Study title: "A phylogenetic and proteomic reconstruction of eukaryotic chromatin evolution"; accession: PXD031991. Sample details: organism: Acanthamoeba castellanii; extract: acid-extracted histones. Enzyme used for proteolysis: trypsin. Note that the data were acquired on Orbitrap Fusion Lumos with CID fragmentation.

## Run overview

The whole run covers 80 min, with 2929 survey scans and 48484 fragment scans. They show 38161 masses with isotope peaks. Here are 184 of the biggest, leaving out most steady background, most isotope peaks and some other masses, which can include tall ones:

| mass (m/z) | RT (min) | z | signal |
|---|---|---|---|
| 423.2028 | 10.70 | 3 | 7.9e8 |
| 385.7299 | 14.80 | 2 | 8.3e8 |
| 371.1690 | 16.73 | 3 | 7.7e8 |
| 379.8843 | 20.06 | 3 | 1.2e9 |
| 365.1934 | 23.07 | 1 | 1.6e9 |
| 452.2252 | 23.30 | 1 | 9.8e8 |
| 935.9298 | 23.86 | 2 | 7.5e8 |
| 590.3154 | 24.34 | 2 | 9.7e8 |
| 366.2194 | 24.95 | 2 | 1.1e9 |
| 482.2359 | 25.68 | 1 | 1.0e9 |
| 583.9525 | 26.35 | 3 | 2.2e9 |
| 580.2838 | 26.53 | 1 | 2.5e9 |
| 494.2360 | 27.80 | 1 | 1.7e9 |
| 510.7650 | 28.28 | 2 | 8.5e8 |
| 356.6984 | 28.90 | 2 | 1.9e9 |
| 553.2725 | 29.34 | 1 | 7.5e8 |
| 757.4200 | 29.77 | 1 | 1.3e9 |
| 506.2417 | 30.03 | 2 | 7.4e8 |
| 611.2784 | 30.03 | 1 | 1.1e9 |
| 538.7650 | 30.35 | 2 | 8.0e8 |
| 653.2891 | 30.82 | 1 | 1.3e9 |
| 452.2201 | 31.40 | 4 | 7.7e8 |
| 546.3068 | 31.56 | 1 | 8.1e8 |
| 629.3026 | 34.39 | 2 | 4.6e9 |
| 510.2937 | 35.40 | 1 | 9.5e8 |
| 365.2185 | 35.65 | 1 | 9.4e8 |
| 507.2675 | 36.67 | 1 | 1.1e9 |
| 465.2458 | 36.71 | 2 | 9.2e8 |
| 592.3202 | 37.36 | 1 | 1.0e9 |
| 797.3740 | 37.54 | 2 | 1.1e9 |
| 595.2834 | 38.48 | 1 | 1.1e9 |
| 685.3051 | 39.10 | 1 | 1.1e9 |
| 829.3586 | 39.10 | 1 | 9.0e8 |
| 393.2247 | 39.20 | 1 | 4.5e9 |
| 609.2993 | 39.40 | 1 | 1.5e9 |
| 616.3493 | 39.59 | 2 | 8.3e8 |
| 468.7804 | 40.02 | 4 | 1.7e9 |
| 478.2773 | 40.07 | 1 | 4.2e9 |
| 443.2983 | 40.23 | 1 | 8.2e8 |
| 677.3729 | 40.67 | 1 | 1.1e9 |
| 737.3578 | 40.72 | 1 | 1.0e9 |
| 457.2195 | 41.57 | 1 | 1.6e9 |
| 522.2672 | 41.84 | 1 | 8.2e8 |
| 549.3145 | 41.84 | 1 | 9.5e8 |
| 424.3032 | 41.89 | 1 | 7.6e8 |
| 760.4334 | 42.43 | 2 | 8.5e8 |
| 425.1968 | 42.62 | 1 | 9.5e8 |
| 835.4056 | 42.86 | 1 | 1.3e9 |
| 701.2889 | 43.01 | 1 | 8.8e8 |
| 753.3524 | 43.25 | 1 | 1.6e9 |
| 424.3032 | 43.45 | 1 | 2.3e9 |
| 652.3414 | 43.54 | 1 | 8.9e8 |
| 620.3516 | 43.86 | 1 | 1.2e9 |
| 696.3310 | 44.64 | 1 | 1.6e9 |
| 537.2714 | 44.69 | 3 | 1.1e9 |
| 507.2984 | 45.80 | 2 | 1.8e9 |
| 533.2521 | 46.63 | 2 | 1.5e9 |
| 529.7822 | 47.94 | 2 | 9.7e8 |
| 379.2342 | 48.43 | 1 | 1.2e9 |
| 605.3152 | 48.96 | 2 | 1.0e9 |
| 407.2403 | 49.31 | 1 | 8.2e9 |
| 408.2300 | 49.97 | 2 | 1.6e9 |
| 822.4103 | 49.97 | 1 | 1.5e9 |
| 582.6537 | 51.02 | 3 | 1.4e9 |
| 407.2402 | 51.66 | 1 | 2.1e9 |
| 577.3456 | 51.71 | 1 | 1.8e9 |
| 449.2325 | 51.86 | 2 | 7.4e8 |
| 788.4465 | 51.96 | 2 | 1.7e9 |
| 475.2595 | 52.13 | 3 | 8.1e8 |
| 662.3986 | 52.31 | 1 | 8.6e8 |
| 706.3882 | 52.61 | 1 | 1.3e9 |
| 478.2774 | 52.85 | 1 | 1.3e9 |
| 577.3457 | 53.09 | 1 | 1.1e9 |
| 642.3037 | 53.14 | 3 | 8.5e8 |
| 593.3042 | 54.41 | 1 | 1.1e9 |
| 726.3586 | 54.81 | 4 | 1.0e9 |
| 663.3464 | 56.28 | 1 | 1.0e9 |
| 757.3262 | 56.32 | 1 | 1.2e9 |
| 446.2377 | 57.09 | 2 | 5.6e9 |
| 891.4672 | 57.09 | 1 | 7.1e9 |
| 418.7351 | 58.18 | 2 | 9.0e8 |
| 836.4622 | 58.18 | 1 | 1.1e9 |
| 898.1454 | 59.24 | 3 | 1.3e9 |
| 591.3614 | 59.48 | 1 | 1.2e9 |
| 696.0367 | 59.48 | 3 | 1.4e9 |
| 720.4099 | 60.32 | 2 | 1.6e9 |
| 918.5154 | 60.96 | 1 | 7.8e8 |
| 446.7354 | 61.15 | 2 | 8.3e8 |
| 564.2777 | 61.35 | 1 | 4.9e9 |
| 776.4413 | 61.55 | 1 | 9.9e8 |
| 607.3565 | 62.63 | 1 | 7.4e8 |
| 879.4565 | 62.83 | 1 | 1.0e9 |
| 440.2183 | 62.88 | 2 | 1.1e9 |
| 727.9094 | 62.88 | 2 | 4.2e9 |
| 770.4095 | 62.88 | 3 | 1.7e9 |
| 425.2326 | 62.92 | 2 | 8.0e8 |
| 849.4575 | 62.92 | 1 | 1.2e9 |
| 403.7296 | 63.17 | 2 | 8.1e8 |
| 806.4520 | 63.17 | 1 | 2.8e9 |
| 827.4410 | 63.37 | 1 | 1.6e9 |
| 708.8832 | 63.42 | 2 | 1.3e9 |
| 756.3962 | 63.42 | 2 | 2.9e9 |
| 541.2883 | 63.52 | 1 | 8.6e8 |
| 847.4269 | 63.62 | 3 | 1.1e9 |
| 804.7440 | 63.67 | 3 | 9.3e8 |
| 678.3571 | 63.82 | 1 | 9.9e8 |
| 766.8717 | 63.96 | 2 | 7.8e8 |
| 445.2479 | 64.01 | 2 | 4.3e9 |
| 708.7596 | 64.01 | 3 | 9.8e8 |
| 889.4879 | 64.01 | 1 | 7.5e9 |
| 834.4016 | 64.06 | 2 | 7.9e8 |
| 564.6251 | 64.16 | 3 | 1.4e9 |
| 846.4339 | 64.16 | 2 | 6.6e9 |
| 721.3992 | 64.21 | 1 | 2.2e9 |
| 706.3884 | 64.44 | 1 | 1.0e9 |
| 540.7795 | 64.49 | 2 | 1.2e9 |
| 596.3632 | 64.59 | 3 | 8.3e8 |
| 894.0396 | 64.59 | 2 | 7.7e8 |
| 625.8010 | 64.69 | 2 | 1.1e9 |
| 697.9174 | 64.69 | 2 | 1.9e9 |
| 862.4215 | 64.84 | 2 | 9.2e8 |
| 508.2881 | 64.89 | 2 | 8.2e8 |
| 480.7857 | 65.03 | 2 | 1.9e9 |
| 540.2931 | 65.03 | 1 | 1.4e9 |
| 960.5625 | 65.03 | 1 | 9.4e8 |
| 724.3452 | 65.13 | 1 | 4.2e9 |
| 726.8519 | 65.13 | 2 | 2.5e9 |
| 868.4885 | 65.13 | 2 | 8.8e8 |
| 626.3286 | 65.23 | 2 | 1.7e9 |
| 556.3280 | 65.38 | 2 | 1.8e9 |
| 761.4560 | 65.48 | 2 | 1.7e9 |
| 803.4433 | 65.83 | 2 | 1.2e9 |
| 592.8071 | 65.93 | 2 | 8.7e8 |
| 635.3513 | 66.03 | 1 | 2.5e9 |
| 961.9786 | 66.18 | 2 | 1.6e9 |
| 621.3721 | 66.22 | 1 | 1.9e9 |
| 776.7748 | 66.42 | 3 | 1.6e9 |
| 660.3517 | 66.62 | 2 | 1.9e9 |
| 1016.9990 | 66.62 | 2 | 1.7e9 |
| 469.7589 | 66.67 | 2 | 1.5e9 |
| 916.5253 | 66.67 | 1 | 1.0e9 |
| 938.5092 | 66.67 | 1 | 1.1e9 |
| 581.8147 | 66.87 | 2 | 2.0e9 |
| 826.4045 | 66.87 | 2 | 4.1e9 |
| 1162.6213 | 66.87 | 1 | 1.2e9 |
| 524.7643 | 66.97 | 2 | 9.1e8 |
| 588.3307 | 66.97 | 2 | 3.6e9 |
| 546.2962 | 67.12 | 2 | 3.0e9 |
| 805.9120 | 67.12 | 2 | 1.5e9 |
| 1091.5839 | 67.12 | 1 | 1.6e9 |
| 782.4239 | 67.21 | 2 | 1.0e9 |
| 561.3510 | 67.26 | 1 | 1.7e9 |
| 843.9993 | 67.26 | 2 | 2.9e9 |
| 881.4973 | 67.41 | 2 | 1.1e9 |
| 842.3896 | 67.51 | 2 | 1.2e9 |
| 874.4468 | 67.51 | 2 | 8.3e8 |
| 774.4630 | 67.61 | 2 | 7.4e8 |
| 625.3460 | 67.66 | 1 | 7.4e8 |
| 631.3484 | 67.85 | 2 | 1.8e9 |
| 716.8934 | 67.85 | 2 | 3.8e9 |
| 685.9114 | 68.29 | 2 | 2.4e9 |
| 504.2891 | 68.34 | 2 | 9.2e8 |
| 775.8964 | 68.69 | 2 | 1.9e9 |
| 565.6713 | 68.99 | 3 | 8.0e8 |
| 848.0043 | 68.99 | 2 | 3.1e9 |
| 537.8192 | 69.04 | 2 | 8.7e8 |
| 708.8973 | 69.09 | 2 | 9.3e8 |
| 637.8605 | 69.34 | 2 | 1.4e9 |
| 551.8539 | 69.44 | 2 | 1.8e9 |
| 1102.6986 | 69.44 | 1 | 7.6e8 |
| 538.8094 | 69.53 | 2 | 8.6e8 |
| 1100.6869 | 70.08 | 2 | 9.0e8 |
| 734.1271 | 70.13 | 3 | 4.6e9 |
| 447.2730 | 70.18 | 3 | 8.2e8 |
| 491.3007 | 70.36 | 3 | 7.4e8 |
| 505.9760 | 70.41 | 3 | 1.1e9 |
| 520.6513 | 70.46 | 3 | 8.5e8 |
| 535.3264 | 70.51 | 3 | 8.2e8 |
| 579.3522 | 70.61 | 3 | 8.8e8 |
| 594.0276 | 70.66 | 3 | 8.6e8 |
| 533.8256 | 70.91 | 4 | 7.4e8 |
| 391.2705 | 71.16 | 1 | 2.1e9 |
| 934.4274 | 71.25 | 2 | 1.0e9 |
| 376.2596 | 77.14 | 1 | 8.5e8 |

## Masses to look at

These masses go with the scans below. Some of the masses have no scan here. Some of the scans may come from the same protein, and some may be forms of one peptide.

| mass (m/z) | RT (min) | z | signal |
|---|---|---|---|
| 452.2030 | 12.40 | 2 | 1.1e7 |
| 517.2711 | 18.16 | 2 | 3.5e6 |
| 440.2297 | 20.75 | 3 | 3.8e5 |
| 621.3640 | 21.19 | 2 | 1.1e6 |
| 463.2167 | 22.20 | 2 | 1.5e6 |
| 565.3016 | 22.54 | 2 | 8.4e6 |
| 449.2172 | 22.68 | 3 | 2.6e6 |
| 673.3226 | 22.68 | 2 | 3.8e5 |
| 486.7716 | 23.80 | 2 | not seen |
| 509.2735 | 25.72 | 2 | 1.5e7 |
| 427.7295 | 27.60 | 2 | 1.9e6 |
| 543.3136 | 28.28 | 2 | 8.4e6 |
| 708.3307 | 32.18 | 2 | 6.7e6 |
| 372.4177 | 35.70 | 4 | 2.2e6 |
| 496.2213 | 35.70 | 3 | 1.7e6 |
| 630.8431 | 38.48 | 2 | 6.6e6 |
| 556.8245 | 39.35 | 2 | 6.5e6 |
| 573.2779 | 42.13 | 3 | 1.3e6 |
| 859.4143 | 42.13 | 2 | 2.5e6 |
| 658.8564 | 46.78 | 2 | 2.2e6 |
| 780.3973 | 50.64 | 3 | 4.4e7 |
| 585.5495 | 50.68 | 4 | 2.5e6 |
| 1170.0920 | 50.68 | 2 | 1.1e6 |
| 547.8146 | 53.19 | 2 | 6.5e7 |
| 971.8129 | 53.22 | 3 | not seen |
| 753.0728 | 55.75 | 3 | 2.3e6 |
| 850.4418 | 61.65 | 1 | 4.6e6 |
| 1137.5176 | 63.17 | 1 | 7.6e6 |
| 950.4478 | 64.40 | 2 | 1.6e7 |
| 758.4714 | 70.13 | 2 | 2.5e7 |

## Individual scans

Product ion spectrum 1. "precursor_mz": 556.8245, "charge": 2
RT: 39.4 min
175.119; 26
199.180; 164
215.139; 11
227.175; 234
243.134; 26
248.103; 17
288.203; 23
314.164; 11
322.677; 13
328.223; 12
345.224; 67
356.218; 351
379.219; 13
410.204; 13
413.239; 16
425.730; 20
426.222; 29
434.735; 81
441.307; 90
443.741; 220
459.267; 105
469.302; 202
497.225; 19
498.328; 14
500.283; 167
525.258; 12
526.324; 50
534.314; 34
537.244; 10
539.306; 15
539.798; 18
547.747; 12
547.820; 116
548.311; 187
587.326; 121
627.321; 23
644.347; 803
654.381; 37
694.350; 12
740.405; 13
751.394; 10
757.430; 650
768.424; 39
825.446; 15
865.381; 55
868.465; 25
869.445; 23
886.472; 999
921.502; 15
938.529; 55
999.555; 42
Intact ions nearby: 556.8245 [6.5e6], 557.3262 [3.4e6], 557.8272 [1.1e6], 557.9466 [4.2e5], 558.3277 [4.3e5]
Matched peaks: y1 = 175.119, a2 = 199.180, internal-LE-CO = 215.139, b2 = 227.175, internal-LE = 243.134, y2 = 288.203, y6-NH3^2 = 314.164, y6^2 = 322.677, a3 = 328.223, y3 = 345.224, b3 = 356.218, y7^2 = 379.219, internal-LEIG = 413.239, y8-H2O^2 = 434.735, a4 = 441.307, y8^2 = 443.741, y4 = 459.267, b4 = 469.302, a5 = 498.328, y9^2 = 500.283, b5 = 526.324, parent-H2O^2 = 547.820, parent-NH3^2 = 548.311, y5 = 587.326, y6-NH3 = 627.321, y6 = 644.347, b6 = 654.381, y7-NH3 = 740.405, b7-NH3 = 751.394, y7 = 757.430, b7 = 768.424, b8 = 825.446, y8-H2O = 868.465, y8-NH3 = 869.445, y8 = 886.472, b9-NH3 = 921.502, b9 = 938.529, y9 = 999.555
Best candidate: ILEIGQNGIR
Chance of being right: 99%

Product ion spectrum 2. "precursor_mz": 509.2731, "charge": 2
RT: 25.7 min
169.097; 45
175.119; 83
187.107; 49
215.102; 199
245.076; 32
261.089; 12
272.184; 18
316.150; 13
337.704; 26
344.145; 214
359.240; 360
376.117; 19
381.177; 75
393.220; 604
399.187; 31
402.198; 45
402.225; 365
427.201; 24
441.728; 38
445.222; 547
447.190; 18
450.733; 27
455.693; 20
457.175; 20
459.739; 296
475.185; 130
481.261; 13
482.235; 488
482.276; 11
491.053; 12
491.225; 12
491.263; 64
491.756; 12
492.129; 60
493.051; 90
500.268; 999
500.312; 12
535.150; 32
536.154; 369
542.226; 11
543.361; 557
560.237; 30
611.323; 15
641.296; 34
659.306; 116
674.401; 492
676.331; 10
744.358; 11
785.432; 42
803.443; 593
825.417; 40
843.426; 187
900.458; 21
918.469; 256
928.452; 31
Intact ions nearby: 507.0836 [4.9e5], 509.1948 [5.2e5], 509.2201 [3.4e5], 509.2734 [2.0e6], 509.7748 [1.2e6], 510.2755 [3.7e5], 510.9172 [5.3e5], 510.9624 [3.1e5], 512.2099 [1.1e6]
Matched peaks: y1 = 175.119, a2 = 187.107, b2 = 215.102, internal-DE = 245.076, internal-EM = 261.089, a3 = 316.150, y4^2 = 337.704, b3 = 344.145, y2 = 359.240, internal-DEM = 376.117, y5-H2O^2 = 393.220, y5^2 = 402.225, a4 = 447.190, y6-H2O^2 = 450.733, b4-H2O = 457.175, y6^2 = 459.739, b4 = 475.185, parent-H2O^2 = 500.268, y3 = 543.361, internal-DEMK[+56.0262] = 560.237, b5-H2O = 641.296, b5 = 659.306, y4 = 674.401, y5-H2O = 785.432, y5 = 803.443, b6-H2O = 825.417, b6 = 843.426, y6-H2O = 900.458, y6 = 918.469
Best candidate: VDEMK[+56.0262]K[+56.0262]R
Chance of being right: 90%

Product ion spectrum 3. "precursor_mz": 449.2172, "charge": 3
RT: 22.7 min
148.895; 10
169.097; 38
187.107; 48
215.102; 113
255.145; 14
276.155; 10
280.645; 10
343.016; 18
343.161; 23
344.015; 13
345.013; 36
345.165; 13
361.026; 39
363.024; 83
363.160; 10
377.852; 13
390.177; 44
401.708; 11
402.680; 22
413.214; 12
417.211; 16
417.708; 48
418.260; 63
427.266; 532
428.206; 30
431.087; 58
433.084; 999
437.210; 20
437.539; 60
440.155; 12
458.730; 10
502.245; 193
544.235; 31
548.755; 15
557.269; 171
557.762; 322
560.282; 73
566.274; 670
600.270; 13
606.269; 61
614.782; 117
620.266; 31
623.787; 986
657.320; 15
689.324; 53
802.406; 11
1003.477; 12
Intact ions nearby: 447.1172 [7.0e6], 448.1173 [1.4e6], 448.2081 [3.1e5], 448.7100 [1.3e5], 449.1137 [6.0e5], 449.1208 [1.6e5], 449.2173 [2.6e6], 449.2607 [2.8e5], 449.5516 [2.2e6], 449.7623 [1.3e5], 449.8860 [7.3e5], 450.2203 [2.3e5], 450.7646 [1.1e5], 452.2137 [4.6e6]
Matched peaks: a2 = 187.107, b2 = 215.102, y2 = 276.155, y4^2 = 280.645, b3 = 343.161, y5^2 = 345.165, y9^3 = 377.852, y6^2 = 401.708, y3 = 413.214, y7^2 = 458.730, y8^2 = 502.245, b5 = 544.235, y9-H2O^2 = 557.269, y9-NH3^2 = 557.762, y4 = 560.282, y9^2 = 566.274, b10^2 = 600.270, y10-H2O^2 = 614.782, y10^2 = 623.787, b6 = 657.320, y5 = 689.324, y6 = 802.406, y8 = 1003.477
Best candidate: VDQSNLEFHEK
Chance of being right: 99%

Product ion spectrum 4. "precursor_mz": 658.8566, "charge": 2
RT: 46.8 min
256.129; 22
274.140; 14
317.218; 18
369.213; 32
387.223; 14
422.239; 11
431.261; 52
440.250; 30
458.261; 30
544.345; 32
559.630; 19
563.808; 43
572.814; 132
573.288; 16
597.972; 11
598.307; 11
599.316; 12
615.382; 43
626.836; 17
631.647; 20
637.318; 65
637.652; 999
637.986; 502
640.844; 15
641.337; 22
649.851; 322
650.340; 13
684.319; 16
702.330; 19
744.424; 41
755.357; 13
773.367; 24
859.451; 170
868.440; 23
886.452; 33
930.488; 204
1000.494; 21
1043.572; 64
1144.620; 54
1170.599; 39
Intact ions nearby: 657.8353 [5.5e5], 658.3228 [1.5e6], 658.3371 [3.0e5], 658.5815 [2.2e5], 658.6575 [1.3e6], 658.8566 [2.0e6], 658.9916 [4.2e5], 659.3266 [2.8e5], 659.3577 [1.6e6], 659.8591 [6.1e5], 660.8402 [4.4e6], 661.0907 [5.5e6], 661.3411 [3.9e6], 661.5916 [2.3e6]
Matched peaks: b3-H2O = 256.129, b3 = 274.140, y3 = 317.218, b4-H2O = 369.213, b4 = 387.223, y4 = 431.261, b5-H2O = 440.250, b5 = 458.261, y5 = 544.345, y11-H2O^2 = 563.808, y11^2 = 572.814, b6 = 573.288, y6 = 615.382, parent-H2O^2 = 649.851, parent-NH3^2 = 650.340, b7-H2O = 684.319, b7 = 702.330, y7 = 744.424, b8-H2O = 755.357, b8 = 773.367, y8 = 859.451, b9-H2O = 868.440, b9 = 886.452, y9 = 930.488, b10 = 1000.494, y10 = 1043.572, y11 = 1144.620, b12 = 1170.599
Best candidate: TATLADEAINGLK
Chance of being right: 99%

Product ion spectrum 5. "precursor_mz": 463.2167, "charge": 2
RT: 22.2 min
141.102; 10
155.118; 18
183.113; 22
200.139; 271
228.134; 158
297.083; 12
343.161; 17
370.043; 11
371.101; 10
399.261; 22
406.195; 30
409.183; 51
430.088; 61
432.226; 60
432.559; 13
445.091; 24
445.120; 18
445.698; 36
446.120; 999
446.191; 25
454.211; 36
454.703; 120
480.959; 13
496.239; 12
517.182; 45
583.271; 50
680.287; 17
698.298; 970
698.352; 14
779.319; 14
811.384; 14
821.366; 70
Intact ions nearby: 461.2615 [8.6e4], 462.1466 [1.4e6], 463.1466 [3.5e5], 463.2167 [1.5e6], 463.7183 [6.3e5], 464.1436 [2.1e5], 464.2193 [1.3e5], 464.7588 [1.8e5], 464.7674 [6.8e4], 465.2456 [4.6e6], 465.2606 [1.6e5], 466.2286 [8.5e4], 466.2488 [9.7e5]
Matched peaks: a2 = 200.139, b2 = 228.134, b3 = 343.161, y7^2 = 406.195, parent-H2O^2 = 454.211, parent-NH3^2 = 454.703, y4 = 496.239, y5 = 583.271, y6-H2O = 680.287, y6 = 698.298, b7 = 779.319, y7 = 811.384
Best candidate: NIDSSFDK
Chance of being right: 98%

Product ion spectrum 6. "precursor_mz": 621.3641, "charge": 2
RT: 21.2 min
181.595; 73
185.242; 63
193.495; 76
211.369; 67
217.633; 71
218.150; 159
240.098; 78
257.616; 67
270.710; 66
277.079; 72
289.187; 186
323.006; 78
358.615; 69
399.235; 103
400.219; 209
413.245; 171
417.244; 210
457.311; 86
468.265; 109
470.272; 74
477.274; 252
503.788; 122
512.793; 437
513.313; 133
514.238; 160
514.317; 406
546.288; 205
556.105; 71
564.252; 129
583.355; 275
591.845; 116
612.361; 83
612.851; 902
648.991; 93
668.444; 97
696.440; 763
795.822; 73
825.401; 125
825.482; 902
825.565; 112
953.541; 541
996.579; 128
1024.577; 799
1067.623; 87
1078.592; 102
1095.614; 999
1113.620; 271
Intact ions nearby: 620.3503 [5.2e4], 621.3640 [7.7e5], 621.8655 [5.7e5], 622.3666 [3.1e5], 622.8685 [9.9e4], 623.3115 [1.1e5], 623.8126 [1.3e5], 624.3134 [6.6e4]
Matched peaks: y2 = 218.150, y3 = 289.187, y4-H2O = 399.235, y4-NH3 = 400.219, b6^2 = 413.245, y4 = 417.244, b7-H2O^2 = 468.265, b3 = 470.272, b7^2 = 477.274, b8-H2O^2 = 503.788, b8^2 = 512.793, y5 = 546.288, b4 = 583.355, parent-H2O^2 = 612.361, parent-NH3^2 = 612.851, a5 = 668.444, b5 = 696.440, b6 = 825.482, b7 = 953.541, a8 = 996.579, b8 = 1024.577, a9 = 1067.623, b9-NH3 = 1078.592, b9 = 1095.614
Best candidate: RK[+56.0262]EIIEQAAK
Chance of being right: 90%

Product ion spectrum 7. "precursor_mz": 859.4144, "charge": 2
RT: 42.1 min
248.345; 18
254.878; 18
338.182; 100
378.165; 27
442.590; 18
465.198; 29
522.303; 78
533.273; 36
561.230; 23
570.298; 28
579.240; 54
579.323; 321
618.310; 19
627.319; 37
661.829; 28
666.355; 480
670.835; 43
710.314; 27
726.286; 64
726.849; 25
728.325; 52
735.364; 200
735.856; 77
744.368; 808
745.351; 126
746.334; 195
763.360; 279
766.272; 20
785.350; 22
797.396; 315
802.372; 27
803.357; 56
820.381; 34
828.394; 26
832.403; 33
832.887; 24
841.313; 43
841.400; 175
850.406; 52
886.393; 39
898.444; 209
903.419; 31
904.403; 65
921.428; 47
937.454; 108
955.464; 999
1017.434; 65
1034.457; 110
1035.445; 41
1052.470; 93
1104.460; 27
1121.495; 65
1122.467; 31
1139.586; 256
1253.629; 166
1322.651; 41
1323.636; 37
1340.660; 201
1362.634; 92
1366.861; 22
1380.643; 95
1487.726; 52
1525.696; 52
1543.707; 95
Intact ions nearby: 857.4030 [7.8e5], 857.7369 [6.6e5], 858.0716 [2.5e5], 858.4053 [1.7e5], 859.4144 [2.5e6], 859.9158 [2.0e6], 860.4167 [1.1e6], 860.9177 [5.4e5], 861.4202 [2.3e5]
Matched peaks: y2 = 338.182, b3 = 378.165, b4 = 465.198, y3 = 522.303, internal-FSNK[+56.0262] = 533.273, b5-H2O = 561.230, y9^2 = 570.298, b5 = 579.240, y4 = 579.323, y10-H2O^2 = 618.310, y10^2 = 627.319, y11-H2O^2 = 661.829, y5 = 666.355, y11^2 = 670.835, y12-H2O^2 = 735.364, y12-NH3^2 = 735.856, y12^2 = 744.368, b6-H2O = 745.351, b6-NH3 = 746.334, b6 = 763.360, y6 = 797.396, b7-H2O = 802.372, b7-NH3 = 803.357, b7 = 820.381, parent-H2O^2 = 850.406, y7 = 898.444, b8-H2O = 903.419, b8-NH3 = 904.403, b8 = 921.428, y8-H2O = 937.454, y8 = 955.464, b9-H2O = 1034.457, b9-NH3 = 1035.445, b9 = 1052.470, b10-H2O = 1121.495, b10-NH3 = 1122.467, y9 = 1139.586, y10 = 1253.629, y11-H2O = 1322.651, y11-NH3 = 1323.636, y11 = 1340.660, b12-H2O = 1362.634, b12 = 1380.643, y12 = 1487.726, b13-H2O = 1525.696, b13 = 1543.707
Best candidate: TEFSNK[+56.0262]GTMSGK[+56.0262]YR
Chance of being right: 90%

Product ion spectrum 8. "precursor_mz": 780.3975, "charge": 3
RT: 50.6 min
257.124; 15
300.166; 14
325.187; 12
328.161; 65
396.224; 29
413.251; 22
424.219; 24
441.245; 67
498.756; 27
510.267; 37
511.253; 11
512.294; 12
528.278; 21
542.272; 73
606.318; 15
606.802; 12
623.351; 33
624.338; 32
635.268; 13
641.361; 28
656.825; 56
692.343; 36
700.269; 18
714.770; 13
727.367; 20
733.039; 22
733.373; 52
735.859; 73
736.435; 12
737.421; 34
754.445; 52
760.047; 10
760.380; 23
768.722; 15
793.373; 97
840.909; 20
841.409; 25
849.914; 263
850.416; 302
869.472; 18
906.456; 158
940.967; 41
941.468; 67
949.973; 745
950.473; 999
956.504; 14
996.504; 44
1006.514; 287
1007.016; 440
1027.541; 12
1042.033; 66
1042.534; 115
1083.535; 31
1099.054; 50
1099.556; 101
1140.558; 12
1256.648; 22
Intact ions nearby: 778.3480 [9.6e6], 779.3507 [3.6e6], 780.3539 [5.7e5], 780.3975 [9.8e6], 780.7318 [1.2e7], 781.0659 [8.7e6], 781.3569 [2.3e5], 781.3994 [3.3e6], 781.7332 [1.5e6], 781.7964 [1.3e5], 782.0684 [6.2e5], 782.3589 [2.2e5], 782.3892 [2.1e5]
Matched peaks: b3 = 257.124, a4 = 300.166, b4 = 328.161, a5 = 413.251, b5-NH3 = 424.219, b5 = 441.245, y8^2 = 498.756, b6-H2O = 510.267, b6-NH3 = 511.253, y4 = 512.294, b6 = 528.278, y9^2 = 542.272, b7-H2O = 623.351, b7-NH3 = 624.338, b7 = 641.361, y11^2 = 656.825, y12^2 = 692.343, y20^3 = 733.039, y20^3 iso1 = 733.373, y13^2 = 735.859, b8-H2O = 736.435, b8-NH3 = 737.421, b8 = 754.445, y14^2 = 793.373, y15-H2O^2 = 840.909, y15-NH3^2 = 841.409, y15^2 = 849.914, y15^2 iso1 = 850.416, b9 = 869.472, y16^2 = 906.456, y17-H2O^2 = 940.967, y17-NH3^2 = 941.468, y17^2 = 949.973, y17^2 iso1 = 950.473, b10 = 956.504, y8 = 996.504, y18^2 = 1006.514, y18^2 iso1 = 1007.016, b11 = 1027.541, y19^2 = 1042.033, y19^2 iso1 = 1042.534, y9 = 1083.535, y20^2 = 1099.054, y20^2 iso1 = 1099.556, b13 = 1256.648
Best candidate: AANAISLLDSATQSPQMQSHIR
Chance of being right: 99%

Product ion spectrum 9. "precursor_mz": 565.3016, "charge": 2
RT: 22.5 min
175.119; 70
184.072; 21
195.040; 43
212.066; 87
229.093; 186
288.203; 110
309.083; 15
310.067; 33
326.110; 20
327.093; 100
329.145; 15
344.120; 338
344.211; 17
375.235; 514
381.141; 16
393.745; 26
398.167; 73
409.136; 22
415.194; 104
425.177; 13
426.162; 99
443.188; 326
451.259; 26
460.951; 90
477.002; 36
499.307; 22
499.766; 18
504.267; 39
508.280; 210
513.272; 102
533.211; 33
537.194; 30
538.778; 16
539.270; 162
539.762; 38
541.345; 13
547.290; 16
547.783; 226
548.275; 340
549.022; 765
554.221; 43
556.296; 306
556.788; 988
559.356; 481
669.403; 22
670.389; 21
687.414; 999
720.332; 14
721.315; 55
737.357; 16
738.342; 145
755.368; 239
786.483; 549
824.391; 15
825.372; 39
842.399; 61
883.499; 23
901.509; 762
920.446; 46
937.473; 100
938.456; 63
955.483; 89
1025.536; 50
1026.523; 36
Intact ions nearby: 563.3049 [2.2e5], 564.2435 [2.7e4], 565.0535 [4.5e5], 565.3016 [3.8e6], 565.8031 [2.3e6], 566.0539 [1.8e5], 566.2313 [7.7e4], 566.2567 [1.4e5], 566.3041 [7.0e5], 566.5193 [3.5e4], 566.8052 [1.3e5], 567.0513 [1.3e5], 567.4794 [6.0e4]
Matched peaks: y1 = 175.119, b2-NH3 = 212.066, b2 = 229.093, y2 = 288.203, b3-H2O = 326.110, b3-NH3 = 327.093, internal-NDV = 329.145, b3 = 344.120, y5^2 = 344.211, y3 = 375.235, y6^2 = 393.745, a4 = 415.194, b4-H2O = 425.177, b4-NH3 = 426.162, b4 = 443.188, y7^2 = 451.259, y8-NH3^2 = 499.766, y8^2 = 508.280, y4-H2O = 541.345, b5-NH3 = 554.221, parent-H2O^2 = 556.296, parent-NH3^2 = 556.788, y4 = 559.356, y5-H2O = 669.403, y5-NH3 = 670.389, y5 = 687.414, b6-H2O = 737.357, b6-NH3 = 738.342, b6 = 755.368, y6 = 786.483, b7-H2O = 824.391, b7-NH3 = 825.372, b7 = 842.399, y7-H2O = 883.499, y7 = 901.509, b8-H2O = 937.473, b8-NH3 = 938.456, b8 = 955.483
Best candidate: NNDVQK[+56.0262]SIR
Chance of being right: 90%

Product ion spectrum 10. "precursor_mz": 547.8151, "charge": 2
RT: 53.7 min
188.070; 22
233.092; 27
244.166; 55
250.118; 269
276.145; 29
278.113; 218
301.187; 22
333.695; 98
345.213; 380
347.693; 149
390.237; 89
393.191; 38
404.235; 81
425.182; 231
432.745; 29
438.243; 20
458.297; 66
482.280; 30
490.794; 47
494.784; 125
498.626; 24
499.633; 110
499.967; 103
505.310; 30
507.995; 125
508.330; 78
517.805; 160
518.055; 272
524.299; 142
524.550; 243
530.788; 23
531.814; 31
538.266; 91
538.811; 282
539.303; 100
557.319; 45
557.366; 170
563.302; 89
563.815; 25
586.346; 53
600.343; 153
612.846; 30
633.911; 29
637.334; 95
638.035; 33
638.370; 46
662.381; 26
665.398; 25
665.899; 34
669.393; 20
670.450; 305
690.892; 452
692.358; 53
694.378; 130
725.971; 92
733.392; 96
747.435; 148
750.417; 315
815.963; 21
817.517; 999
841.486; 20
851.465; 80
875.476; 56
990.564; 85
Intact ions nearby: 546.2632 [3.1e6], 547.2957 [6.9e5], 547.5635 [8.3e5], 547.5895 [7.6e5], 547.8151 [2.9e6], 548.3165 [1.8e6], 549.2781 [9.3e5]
Matched peaks: y2 = 244.166, a2 = 250.118, b2 = 278.113, y3 = 345.213, b3 = 425.182, y4 = 458.297, y8-NH3^2 = 482.280, y8^2 = 490.794, b4 = 538.266, parent-H2O^2 = 538.811, parent-NH3^2 = 539.303, y5 = 557.366, b5 = 637.334, y6 = 670.450, b6-NH3 = 733.392, b6 = 750.417, y7 = 817.517, b7 = 851.465
Best candidate: NYFIVLTPK
Chance of being right: 99%

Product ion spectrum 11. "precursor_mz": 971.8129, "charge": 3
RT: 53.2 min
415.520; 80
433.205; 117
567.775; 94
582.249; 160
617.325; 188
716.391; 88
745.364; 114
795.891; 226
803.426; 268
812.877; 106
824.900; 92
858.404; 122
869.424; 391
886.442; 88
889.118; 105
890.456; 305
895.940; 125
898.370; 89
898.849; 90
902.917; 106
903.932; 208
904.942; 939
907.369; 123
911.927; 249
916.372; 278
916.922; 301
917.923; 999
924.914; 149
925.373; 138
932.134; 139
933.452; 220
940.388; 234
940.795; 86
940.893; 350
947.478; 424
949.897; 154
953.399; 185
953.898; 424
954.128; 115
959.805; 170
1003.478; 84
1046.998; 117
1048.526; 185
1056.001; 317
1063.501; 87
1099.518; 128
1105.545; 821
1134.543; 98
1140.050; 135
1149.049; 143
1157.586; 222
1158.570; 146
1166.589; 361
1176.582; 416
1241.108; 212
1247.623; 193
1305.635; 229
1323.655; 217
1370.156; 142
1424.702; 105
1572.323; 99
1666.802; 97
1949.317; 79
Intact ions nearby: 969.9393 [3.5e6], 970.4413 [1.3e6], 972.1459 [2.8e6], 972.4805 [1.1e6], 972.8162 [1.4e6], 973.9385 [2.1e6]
Matched peaks: nothing assigned
Best candidate: unassigned

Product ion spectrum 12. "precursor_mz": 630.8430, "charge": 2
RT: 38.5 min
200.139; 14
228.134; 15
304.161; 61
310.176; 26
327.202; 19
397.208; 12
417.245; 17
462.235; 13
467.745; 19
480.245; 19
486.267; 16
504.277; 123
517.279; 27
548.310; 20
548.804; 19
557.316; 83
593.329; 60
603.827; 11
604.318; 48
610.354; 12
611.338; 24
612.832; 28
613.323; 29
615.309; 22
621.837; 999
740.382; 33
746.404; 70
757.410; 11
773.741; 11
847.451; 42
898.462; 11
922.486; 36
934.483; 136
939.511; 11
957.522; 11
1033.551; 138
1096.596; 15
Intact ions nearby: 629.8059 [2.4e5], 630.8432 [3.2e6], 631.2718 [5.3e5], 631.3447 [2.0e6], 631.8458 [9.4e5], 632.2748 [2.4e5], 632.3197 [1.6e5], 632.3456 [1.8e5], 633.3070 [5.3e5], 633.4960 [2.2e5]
Matched peaks: a2 = 200.139, b2 = 228.134, y2 = 304.161, b3-NH3 = 310.176, b3 = 327.202, b4-NH3 = 397.208, y3 = 417.245, y8^2 = 467.745, y4-H2O = 486.267, y4 = 504.277, y9^2 = 517.279, b10-H2O^2 = 548.310, b10-NH3^2 = 548.804, b10^2 = 557.316, b6-H2O = 610.354, b6-NH3 = 611.338, y5-H2O = 615.309, parent-H2O^2 = 621.837, b7-NH3 = 740.382, y6 = 746.404, b7 = 757.410, y7 = 847.451, y8 = 934.483, b9-H2O = 939.511, b9 = 957.522, y9 = 1033.551, b10-NH3 = 1096.596
Best candidate: QVVSTLESIRE
Chance of being right: 99%

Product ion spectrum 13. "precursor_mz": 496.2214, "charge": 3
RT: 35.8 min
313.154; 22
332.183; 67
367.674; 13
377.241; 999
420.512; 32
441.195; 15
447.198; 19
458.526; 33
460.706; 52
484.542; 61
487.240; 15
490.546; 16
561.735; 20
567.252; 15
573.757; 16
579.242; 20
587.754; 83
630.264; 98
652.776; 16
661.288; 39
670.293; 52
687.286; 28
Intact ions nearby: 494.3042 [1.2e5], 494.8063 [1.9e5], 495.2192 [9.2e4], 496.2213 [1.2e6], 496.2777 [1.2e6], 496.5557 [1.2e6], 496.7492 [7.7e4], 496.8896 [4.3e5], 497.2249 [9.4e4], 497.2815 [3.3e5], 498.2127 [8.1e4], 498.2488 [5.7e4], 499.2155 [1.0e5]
Matched peaks: y2 = 313.154, y5^2 = 367.674, y10^3 = 420.512, y11^3 = 458.526, y7^2 = 460.706, parent-NH3^3 = 490.546, y9^2 = 561.735, b5 = 567.252, b10-NH3^2 = 579.242, b10^2 = 587.754, y10^2 = 630.264, b11-NH3^2 = 652.776, b11^2 = 661.288, y11^2 = 687.286
Best candidate: INHSDGEHFHFF
Chance of being right: 99%

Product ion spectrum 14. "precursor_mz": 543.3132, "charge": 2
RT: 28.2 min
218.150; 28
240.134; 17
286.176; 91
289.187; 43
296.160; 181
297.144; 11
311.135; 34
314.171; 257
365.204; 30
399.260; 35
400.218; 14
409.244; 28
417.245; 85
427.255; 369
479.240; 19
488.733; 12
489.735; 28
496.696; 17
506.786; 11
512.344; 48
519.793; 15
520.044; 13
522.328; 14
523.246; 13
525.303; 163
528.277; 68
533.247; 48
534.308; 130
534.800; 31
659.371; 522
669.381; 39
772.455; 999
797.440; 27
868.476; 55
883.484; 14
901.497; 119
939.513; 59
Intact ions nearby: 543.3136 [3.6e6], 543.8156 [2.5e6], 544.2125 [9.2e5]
Compared with scan 6, this peptide measures about 156.10 Da lighter. Shared peaks include scan 6's y2, y3 and y4. Shifted by that mass: scan 6's b3 to 314.171 (b2 here), b4 to 427.255 (b3 here), b6 to 669.381 (b5 here), b7 to 797.440 (b6 here), b8 to 868.476 (b7 here).
Matched peaks: y2 = 218.150, a2 = 286.176, y3 = 289.187, b2-H2O = 296.160, b2-NH3 = 297.144, b2 = 314.171, a3 = 399.260, y4-NH3 = 400.218, b3-H2O = 409.244, y4 = 417.245, b3 = 427.255, b4-H2O = 522.328, y5-H2O = 528.277, parent-H2O^2 = 534.308, parent-NH3^2 = 534.800, y6 = 659.371, b5 = 669.381, y7 = 772.455, b6 = 797.440, b7 = 868.476, y8-H2O = 883.484, y8 = 901.497, b8 = 939.513
Best candidate: [+56.0262]-KEIIEQAAK
Chance of being right: 60%
Close rivals: K[+56.0262]EIIEQAAK, probability 30%

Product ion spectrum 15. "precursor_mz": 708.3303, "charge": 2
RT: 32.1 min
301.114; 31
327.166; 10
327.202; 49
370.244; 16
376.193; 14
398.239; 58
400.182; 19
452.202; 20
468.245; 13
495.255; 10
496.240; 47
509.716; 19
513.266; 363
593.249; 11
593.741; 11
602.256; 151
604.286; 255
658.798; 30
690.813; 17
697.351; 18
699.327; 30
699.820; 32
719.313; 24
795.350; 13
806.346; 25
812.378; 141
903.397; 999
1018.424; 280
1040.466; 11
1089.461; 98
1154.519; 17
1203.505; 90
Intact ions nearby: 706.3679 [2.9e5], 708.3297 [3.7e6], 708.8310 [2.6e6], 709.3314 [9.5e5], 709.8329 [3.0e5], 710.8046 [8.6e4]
Matched peaks: internal-NAD = 301.114, b3 = 327.202, a4 = 370.244, y3 = 376.193, b4 = 398.239, y8^2 = 452.202, b5-H2O = 495.255, b5-NH3 = 496.240, y9^2 = 509.716, b5 = 513.266, y11-H2O^2 = 593.249, y11-NH3^2 = 593.741, y11^2 = 602.256, y5 = 604.286, y12^2 = 658.798, b7 = 697.351, parent-H2O^2 = 699.327, parent-NH3^2 = 699.820, y6 = 719.313, b8-NH3 = 795.350, y7 = 806.346, b8 = 812.378, y8 = 903.397, y9 = 1018.424, b10 = 1040.466, y10 = 1089.461, b11 = 1154.519, y11 = 1203.505
Best candidate: VLNADPSDPMNSR
Chance of being right: 99%

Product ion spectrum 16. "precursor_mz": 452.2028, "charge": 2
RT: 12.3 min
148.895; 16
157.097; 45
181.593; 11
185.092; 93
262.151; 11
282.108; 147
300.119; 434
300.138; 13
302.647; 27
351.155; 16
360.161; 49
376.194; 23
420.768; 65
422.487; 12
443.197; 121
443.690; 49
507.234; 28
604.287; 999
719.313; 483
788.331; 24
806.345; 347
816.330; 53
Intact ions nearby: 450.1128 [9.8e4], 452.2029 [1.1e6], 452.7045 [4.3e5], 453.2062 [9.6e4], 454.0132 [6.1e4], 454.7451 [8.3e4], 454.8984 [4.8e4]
Relative to scan 15, the neutral mass is about 512.25 Da lighter. Recurring here: scan 15's y3, y5, y6 and y7. Moved by the same mass: that scan's b7 to 185.092 (b2 here), b8 to 300.119 (b3 here).
Matched peaks: a2 = 157.097, b2 = 185.092, y2 = 262.151, b3-H2O = 282.108, b3 = 300.119, y5^2 = 302.647, y6-H2O^2 = 351.155, y6^2 = 360.161, y3 = 376.194, parent-H2O^2 = 443.197, parent-NH3^2 = 443.690, y4 = 507.234, y5 = 604.287, y6 = 719.313, y7-H2O = 788.331, y7 = 806.345
Best candidate: PSDPMNSR
Chance of being right: 99%

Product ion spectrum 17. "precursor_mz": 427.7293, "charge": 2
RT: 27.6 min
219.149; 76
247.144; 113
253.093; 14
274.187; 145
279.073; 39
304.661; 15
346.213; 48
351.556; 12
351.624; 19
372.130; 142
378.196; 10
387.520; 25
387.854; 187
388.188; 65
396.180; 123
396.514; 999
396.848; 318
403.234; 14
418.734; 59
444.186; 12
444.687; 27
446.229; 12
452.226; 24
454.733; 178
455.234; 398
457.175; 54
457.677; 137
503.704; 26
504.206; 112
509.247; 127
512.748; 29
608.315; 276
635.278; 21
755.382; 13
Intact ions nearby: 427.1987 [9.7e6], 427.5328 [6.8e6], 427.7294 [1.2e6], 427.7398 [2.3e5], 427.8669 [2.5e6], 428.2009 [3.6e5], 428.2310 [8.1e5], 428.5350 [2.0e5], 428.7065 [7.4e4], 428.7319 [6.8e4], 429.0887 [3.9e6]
Matched peaks: a2 = 219.149, b2 = 247.144, y6^2 = 304.661, b3 = 346.213, y7^2 = 378.196, b4 = 403.234, y4 = 452.226, y5 = 509.247, y6 = 608.315, y7 = 755.382
Best candidate: VFVGGYGR
Chance of being right: 95%

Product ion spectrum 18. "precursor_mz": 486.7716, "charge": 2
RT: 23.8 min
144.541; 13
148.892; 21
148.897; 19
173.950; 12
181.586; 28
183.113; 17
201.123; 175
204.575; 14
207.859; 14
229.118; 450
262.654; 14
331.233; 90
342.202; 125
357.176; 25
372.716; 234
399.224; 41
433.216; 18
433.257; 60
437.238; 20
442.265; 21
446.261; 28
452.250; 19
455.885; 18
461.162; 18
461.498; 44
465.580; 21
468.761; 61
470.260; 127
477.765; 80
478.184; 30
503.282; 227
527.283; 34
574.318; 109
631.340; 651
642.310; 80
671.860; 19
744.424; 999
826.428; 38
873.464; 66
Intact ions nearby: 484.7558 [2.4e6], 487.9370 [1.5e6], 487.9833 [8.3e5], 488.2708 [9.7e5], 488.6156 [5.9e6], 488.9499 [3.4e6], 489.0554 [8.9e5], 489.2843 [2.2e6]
Matched peaks: a2 = 201.123, b2 = 229.118, y2 = 331.233, b3 = 342.202, internal-GDK[+56.0262] = 357.176, y7^2 = 372.716, b4 = 399.224, y8^2 = 437.238, a5 = 442.265, y3 = 446.261, b5-H2O = 452.250, b5 = 470.260, parent-H2O^2 = 477.765, y4 = 503.282, b6 = 527.283, y5 = 574.318, y6 = 631.340, b7 = 642.310, y7 = 744.424, b8 = 826.428, y8 = 873.464
Best candidate: VEIGAGDK[+56.0262]K
Chance of being right: 90%

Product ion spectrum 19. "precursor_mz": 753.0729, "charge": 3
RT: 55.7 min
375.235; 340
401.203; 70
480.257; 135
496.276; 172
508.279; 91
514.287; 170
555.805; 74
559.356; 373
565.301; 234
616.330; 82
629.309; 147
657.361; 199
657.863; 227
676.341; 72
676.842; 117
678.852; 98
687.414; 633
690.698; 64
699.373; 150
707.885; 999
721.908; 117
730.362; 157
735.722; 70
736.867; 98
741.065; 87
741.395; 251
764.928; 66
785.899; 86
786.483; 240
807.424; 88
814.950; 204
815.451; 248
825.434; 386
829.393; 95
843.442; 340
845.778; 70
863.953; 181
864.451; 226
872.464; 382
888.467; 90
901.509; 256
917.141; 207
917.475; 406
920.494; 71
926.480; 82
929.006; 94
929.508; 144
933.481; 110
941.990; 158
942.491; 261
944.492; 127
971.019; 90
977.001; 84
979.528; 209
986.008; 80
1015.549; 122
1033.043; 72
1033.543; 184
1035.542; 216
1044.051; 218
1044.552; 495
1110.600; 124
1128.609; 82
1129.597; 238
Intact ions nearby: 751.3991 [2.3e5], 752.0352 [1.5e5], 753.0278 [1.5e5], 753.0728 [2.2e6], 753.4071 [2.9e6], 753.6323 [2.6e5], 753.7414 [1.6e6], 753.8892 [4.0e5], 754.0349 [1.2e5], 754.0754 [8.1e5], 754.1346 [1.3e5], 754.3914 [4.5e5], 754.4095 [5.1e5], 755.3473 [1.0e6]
Against scan 9, this peptide measures about 1127.61 Da heavier. Recurring here: scan 9's y3, y4, y5, y6, y7 and y8^2.
Matched peaks: y3 = 375.235, b4 = 401.203, b5-H2O = 496.276, y8^2 = 508.279, b5 = 514.287, b10-H2O^2 = 555.805, y4 = 559.356, y9^2 = 565.301, b6 = 629.309, y10^2 = 657.361, y10^2 iso1 = 657.863, b12^2 = 678.852, y5 = 687.414, y11-NH3^2 = 699.373, y11^2 = 707.885, b7 = 730.362, b14^2 = 785.899, y6 = 786.483, y13^2 = 814.950, a8 = 815.451, b8-H2O = 825.434, b8 = 843.442, y14-NH3^2 = 863.953, y14-NH3^2 iso1 = 864.451, y14^2 = 872.464, y7 = 901.509, y15-NH3^2 = 920.494, b9-H2O = 926.480, y15^2 = 929.006, y15^2 iso1 = 929.508, b16-NH3^2 = 933.481, b16^2 = 941.990, b16^2 iso1 = 942.491, b9 = 944.492, y16-NH3^2 = 971.019, b17-NH3^2 = 977.001, y16^2 = 979.528, y8 = 1015.549, b18-H2O^2 = 1033.043, b18-NH3^2 = 1033.543, y17-NH3^2 = 1035.542, y17^2 = 1044.051, y17^2 iso1 = 1044.552, b10-H2O = 1110.600, b10 = 1128.609, y9 = 1129.597
Best candidate: AVETLDTITK[+56.0262]NNDVQK[+56.0262]SIR
Chance of being right: 90%

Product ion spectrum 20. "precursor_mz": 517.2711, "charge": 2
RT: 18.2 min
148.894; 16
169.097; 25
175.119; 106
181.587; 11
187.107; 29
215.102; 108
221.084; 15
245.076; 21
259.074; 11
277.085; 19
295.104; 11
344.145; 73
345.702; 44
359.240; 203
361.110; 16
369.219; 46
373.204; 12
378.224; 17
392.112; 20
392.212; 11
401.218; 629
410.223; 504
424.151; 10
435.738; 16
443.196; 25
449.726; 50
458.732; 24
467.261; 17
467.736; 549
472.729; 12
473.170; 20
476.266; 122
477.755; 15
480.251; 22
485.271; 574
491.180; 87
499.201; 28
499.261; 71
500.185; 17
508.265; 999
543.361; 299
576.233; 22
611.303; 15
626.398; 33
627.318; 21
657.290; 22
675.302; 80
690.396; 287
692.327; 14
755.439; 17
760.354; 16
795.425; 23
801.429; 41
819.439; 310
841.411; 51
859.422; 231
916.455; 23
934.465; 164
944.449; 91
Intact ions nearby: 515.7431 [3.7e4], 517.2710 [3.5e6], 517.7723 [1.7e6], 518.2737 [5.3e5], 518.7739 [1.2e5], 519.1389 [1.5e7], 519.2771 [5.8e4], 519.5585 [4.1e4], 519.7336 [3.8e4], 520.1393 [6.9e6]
Relative to scan 2, this peptide measures about 16.00 Da heavier. The peaks in common include scan 2's b2, b3, y1, y2 and y3. Shifted by that mass, divided by the ion's charge: scan 2's b4 to 491.180, b5 to 675.302, b6 to 859.422, y4 to 690.396, y4^2 to 345.702.
Matched peaks: y1 = 175.119, a2 = 187.107, b2 = 215.102, internal-DE = 245.076, internal-EM[+15.9949]-H2O = 259.074, internal-EM[+15.9949] = 277.085, b3 = 344.145, y4^2 = 345.702, y2 = 359.240, y5-CH4SO^2 = 378.224, internal-DEM[+15.9949] = 392.112, y5-H2O^2 = 401.218, y5^2 = 410.223, y6-CH4SO^2 = 435.738, y6-H2O^2 = 458.732, y6^2 = 467.736, b4-H2O = 473.170, parent-CH4SO^2 = 485.271, b4 = 491.180, parent-H2O^2 = 508.265, y3 = 543.361, internal-DEM[+15.9949]K[+56.0262] = 576.233, b5-CH4SO = 611.303, y4-CH4SO = 626.398, b5-H2O = 657.290, b5 = 675.302, y4 = 690.396, y5-CH4SO = 755.439, b6-CH4SO = 795.425, y5-H2O = 801.429, y5 = 819.439, b6-H2O = 841.411, b6 = 859.422, y6-H2O = 916.455, y6 = 934.465
Best candidate: VDEM[+15.9949]K[+56.0262]K[+56.0262]R
Chance of being right: 90%

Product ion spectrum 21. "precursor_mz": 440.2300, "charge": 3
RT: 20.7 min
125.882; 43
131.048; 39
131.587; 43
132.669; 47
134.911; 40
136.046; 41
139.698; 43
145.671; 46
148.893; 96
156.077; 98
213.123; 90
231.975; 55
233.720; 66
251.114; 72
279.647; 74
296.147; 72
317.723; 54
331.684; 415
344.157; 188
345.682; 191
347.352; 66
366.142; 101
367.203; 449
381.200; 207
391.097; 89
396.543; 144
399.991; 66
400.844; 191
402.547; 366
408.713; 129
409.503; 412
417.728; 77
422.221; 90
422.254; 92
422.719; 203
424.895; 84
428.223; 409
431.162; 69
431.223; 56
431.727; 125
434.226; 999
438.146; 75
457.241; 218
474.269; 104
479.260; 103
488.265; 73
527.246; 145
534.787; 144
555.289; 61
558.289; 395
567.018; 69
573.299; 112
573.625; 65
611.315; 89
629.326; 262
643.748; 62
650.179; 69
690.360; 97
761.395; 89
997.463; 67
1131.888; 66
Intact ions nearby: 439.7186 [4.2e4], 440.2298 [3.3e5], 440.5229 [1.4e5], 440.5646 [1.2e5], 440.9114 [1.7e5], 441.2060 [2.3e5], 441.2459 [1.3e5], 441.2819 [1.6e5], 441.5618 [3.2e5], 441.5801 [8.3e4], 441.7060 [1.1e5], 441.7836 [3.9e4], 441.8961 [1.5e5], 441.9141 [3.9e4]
Matched peaks: y1 = 156.077, y5^2 = 279.647, b5^2 = 296.147, y3 = 344.157, b6^2 = 345.682, b7^2 = 381.200, b8-H2O^2 = 422.719, b8^2 = 431.727, parent-H2O^3 = 434.226, y4 = 457.241, b9-H2O^2 = 479.260, b9^2 = 488.265, y5 = 558.289, b11-H2O^2 = 573.299, y6-H2O = 611.315, y6 = 629.326, b6 = 690.360, b7 = 761.395
Best candidate: GHDK[+56.0262]PVATLTSH
Chance of being right: 90%

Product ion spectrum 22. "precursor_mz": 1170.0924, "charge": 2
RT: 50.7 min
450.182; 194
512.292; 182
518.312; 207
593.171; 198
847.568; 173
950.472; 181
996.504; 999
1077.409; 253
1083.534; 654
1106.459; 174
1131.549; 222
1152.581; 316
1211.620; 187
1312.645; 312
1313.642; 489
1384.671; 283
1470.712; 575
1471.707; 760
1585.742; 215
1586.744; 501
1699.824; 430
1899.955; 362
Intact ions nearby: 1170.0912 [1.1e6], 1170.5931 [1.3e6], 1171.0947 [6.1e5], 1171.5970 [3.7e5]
Same neutral mass as scan 8, in a different charge state and at about the same time. The peaks in common include scan 8's y4, y8 and y9.
Matched peaks: y4 = 512.292, y8 = 996.504, y9 = 1083.534, y11 = 1312.645, y11 iso1 = 1313.642, y13 = 1470.712, y13 iso1 = 1471.707, y14 = 1585.742, b17 = 1699.824
Best candidate: AANAISLLDSATQSPQMQSHIR
Chance of being right: 90%

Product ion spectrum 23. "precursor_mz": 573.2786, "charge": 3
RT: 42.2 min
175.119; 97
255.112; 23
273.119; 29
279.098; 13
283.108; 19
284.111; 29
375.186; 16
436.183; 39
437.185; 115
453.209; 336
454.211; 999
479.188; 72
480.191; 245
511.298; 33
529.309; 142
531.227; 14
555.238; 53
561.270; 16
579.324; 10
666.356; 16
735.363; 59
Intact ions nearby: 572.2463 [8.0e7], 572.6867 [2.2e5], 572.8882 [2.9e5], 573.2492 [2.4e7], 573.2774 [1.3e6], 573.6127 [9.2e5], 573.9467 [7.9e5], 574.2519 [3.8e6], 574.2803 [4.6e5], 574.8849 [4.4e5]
Matched peaks: y1 = 175.119, y4 = 579.324, y5 = 666.356, y12-H2O^2 = 735.363
Best candidate: TEFSNK[+56.0262]GTMSGK[+56.0262]YR
Chance of being right: 35%

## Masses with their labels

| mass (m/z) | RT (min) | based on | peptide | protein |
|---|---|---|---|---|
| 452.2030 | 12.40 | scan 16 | PSDPMNSR | Uncharacterized protein (A0A060HQ44) |
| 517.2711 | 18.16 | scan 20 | VDEM[+15.9949]K[+56.0262]K[+56.0262]R | Uncharacterized protein (A0A060HSE2) |
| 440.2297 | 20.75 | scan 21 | GHDK[+56.0262]PVATLTSH | Uncharacterized protein (A0A060HSE2) |
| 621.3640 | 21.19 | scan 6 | RK[+56.0262]EIIEQAAK | rpl32e |
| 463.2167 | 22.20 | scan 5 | NIDSSFDK | Uncharacterized protein (A0A060HSE2) |
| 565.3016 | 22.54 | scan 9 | NNDVQK[+56.0262]SIR | UPF0147 protein NVIE_006610 (A0A060HMR4) |
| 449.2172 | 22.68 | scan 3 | VDQSNLEFHEK | Putative 4Fe-4S ferredoxin iron-sulfur binding domain protein (A0A060HU55) |
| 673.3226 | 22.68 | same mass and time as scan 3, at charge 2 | VDQSNLEFHEK | Putative 4Fe-4S ferredoxin iron-sulfur binding domain protein (A0A060HU55) |
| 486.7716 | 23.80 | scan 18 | VEIGAGDK[+56.0262]K | Uncharacterized protein (A0A060HQ44) |
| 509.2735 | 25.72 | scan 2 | VDEMK[+56.0262]K[+56.0262]R | Uncharacterized protein (A0A060HSE2) |
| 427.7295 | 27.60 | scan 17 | VFVGGYGR | Uncharacterized protein (A0A060HPE4) |
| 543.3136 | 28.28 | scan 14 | [+56.0262]-KEIIEQAAK (site uncertain) | rpl32e |
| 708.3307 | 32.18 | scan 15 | VLNADPSDPMNSR | Uncharacterized protein (A0A060HQ44) |
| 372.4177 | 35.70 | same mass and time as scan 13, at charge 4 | INHSDGEHFHFF | Putative 4Fe-4S ferredoxin iron-sulfur binding domain protein (A0A060HU55) |
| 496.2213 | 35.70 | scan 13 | INHSDGEHFHFF | Putative 4Fe-4S ferredoxin iron-sulfur binding domain protein (A0A060HU55) |
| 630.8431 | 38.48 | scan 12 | QVVSTLESIRE | UPF0147 protein NVIE_006610 (A0A060HMR4) |
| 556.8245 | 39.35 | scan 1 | ILEIGQNGIR | Uncharacterized protein (A0A060HND6) |
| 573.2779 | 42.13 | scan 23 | TEFSNK[+56.0262]GTMSGK[+56.0262]YR (only a guess) | Uncharacterized protein (A0A060HND6), if the peptide is right |
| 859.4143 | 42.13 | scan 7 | TEFSNK[+56.0262]GTMSGK[+56.0262]YR | Uncharacterized protein (A0A060HND6) |
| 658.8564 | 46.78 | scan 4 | TATLADEAINGLK | Uncharacterized protein (A0A060HN70) |
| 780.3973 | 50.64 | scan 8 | AANAISLLDSATQSPQMQSHIR | UPF0147 protein NVIE_006610 (A0A060HMR4) |
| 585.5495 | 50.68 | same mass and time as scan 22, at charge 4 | AANAISLLDSATQSPQMQSHIR | UPF0147 protein NVIE_006610 (A0A060HMR4) |
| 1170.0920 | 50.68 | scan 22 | AANAISLLDSATQSPQMQSHIR | UPF0147 protein NVIE_006610 (A0A060HMR4) |
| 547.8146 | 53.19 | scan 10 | NYFIVLTPK | Uncharacterized protein (A0A060HN70) |
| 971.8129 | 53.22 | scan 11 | unknown | - |
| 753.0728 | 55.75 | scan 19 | AVETLDTITK[+56.0262]NNDVQK[+56.0262]SIR | UPF0147 protein NVIE_006610 (A0A060HMR4) |
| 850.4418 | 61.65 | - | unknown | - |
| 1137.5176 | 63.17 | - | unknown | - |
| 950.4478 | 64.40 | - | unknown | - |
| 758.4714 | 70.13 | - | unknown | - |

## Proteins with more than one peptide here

- Scans 1 and 7: 2 peptides of Uncharacterized protein (NVIE_026960, A0A060HND6, Nitrososphaera viennensis). These scans cover residues 25-48 of its 141 residues. Scan 23 may belong here too.
- Scans 2, 5, 20 and 21: 3 peptides of Uncharacterized protein (NVIE_018270, A0A060HSE2, Nitrososphaera viennensis). These scans cover residues 2-13, 37-43 and 99-106 of its 143 residues.
- Scans 3 and 13: 2 peptides of Putative 4Fe-4S ferredoxin iron-sulfur binding domain protein (NVIE_023810, A0A060HU55, Nitrososphaera viennensis). These scans cover residues 17-28 and 148-158 of its 178 residues.
- Scans 4 and 10: 2 peptides of Uncharacterized protein (NVIE_007960, A0A060HN70, Nitrososphaera viennensis). These scans cover residues 87-108 of its 108 residues.
- Scans 6 and 14: 2 peptides of Large ribosomal subunit protein eL32 (rpl32e, A0A060HFU5, Nitrososphaera viennensis). These scans cover residues 107-116 of its 140 residues.
- Scans 8, 9, 12, 19 and 22: 4 peptides of UPF0147 protein NVIE_006610 (NVIE_006610, A0A060HMR4, Nitrososphaera viennensis). These scans cover residues 23-41, 63-84 and 89-99 of its 99 residues.
- Scans 15, 16 and 18: 3 peptides of Uncharacterized protein (NVIE_1457, A0A060HQ44, Nitrososphaera viennensis). These scans cover residues 62-74 and 90-98 of its 251 residues.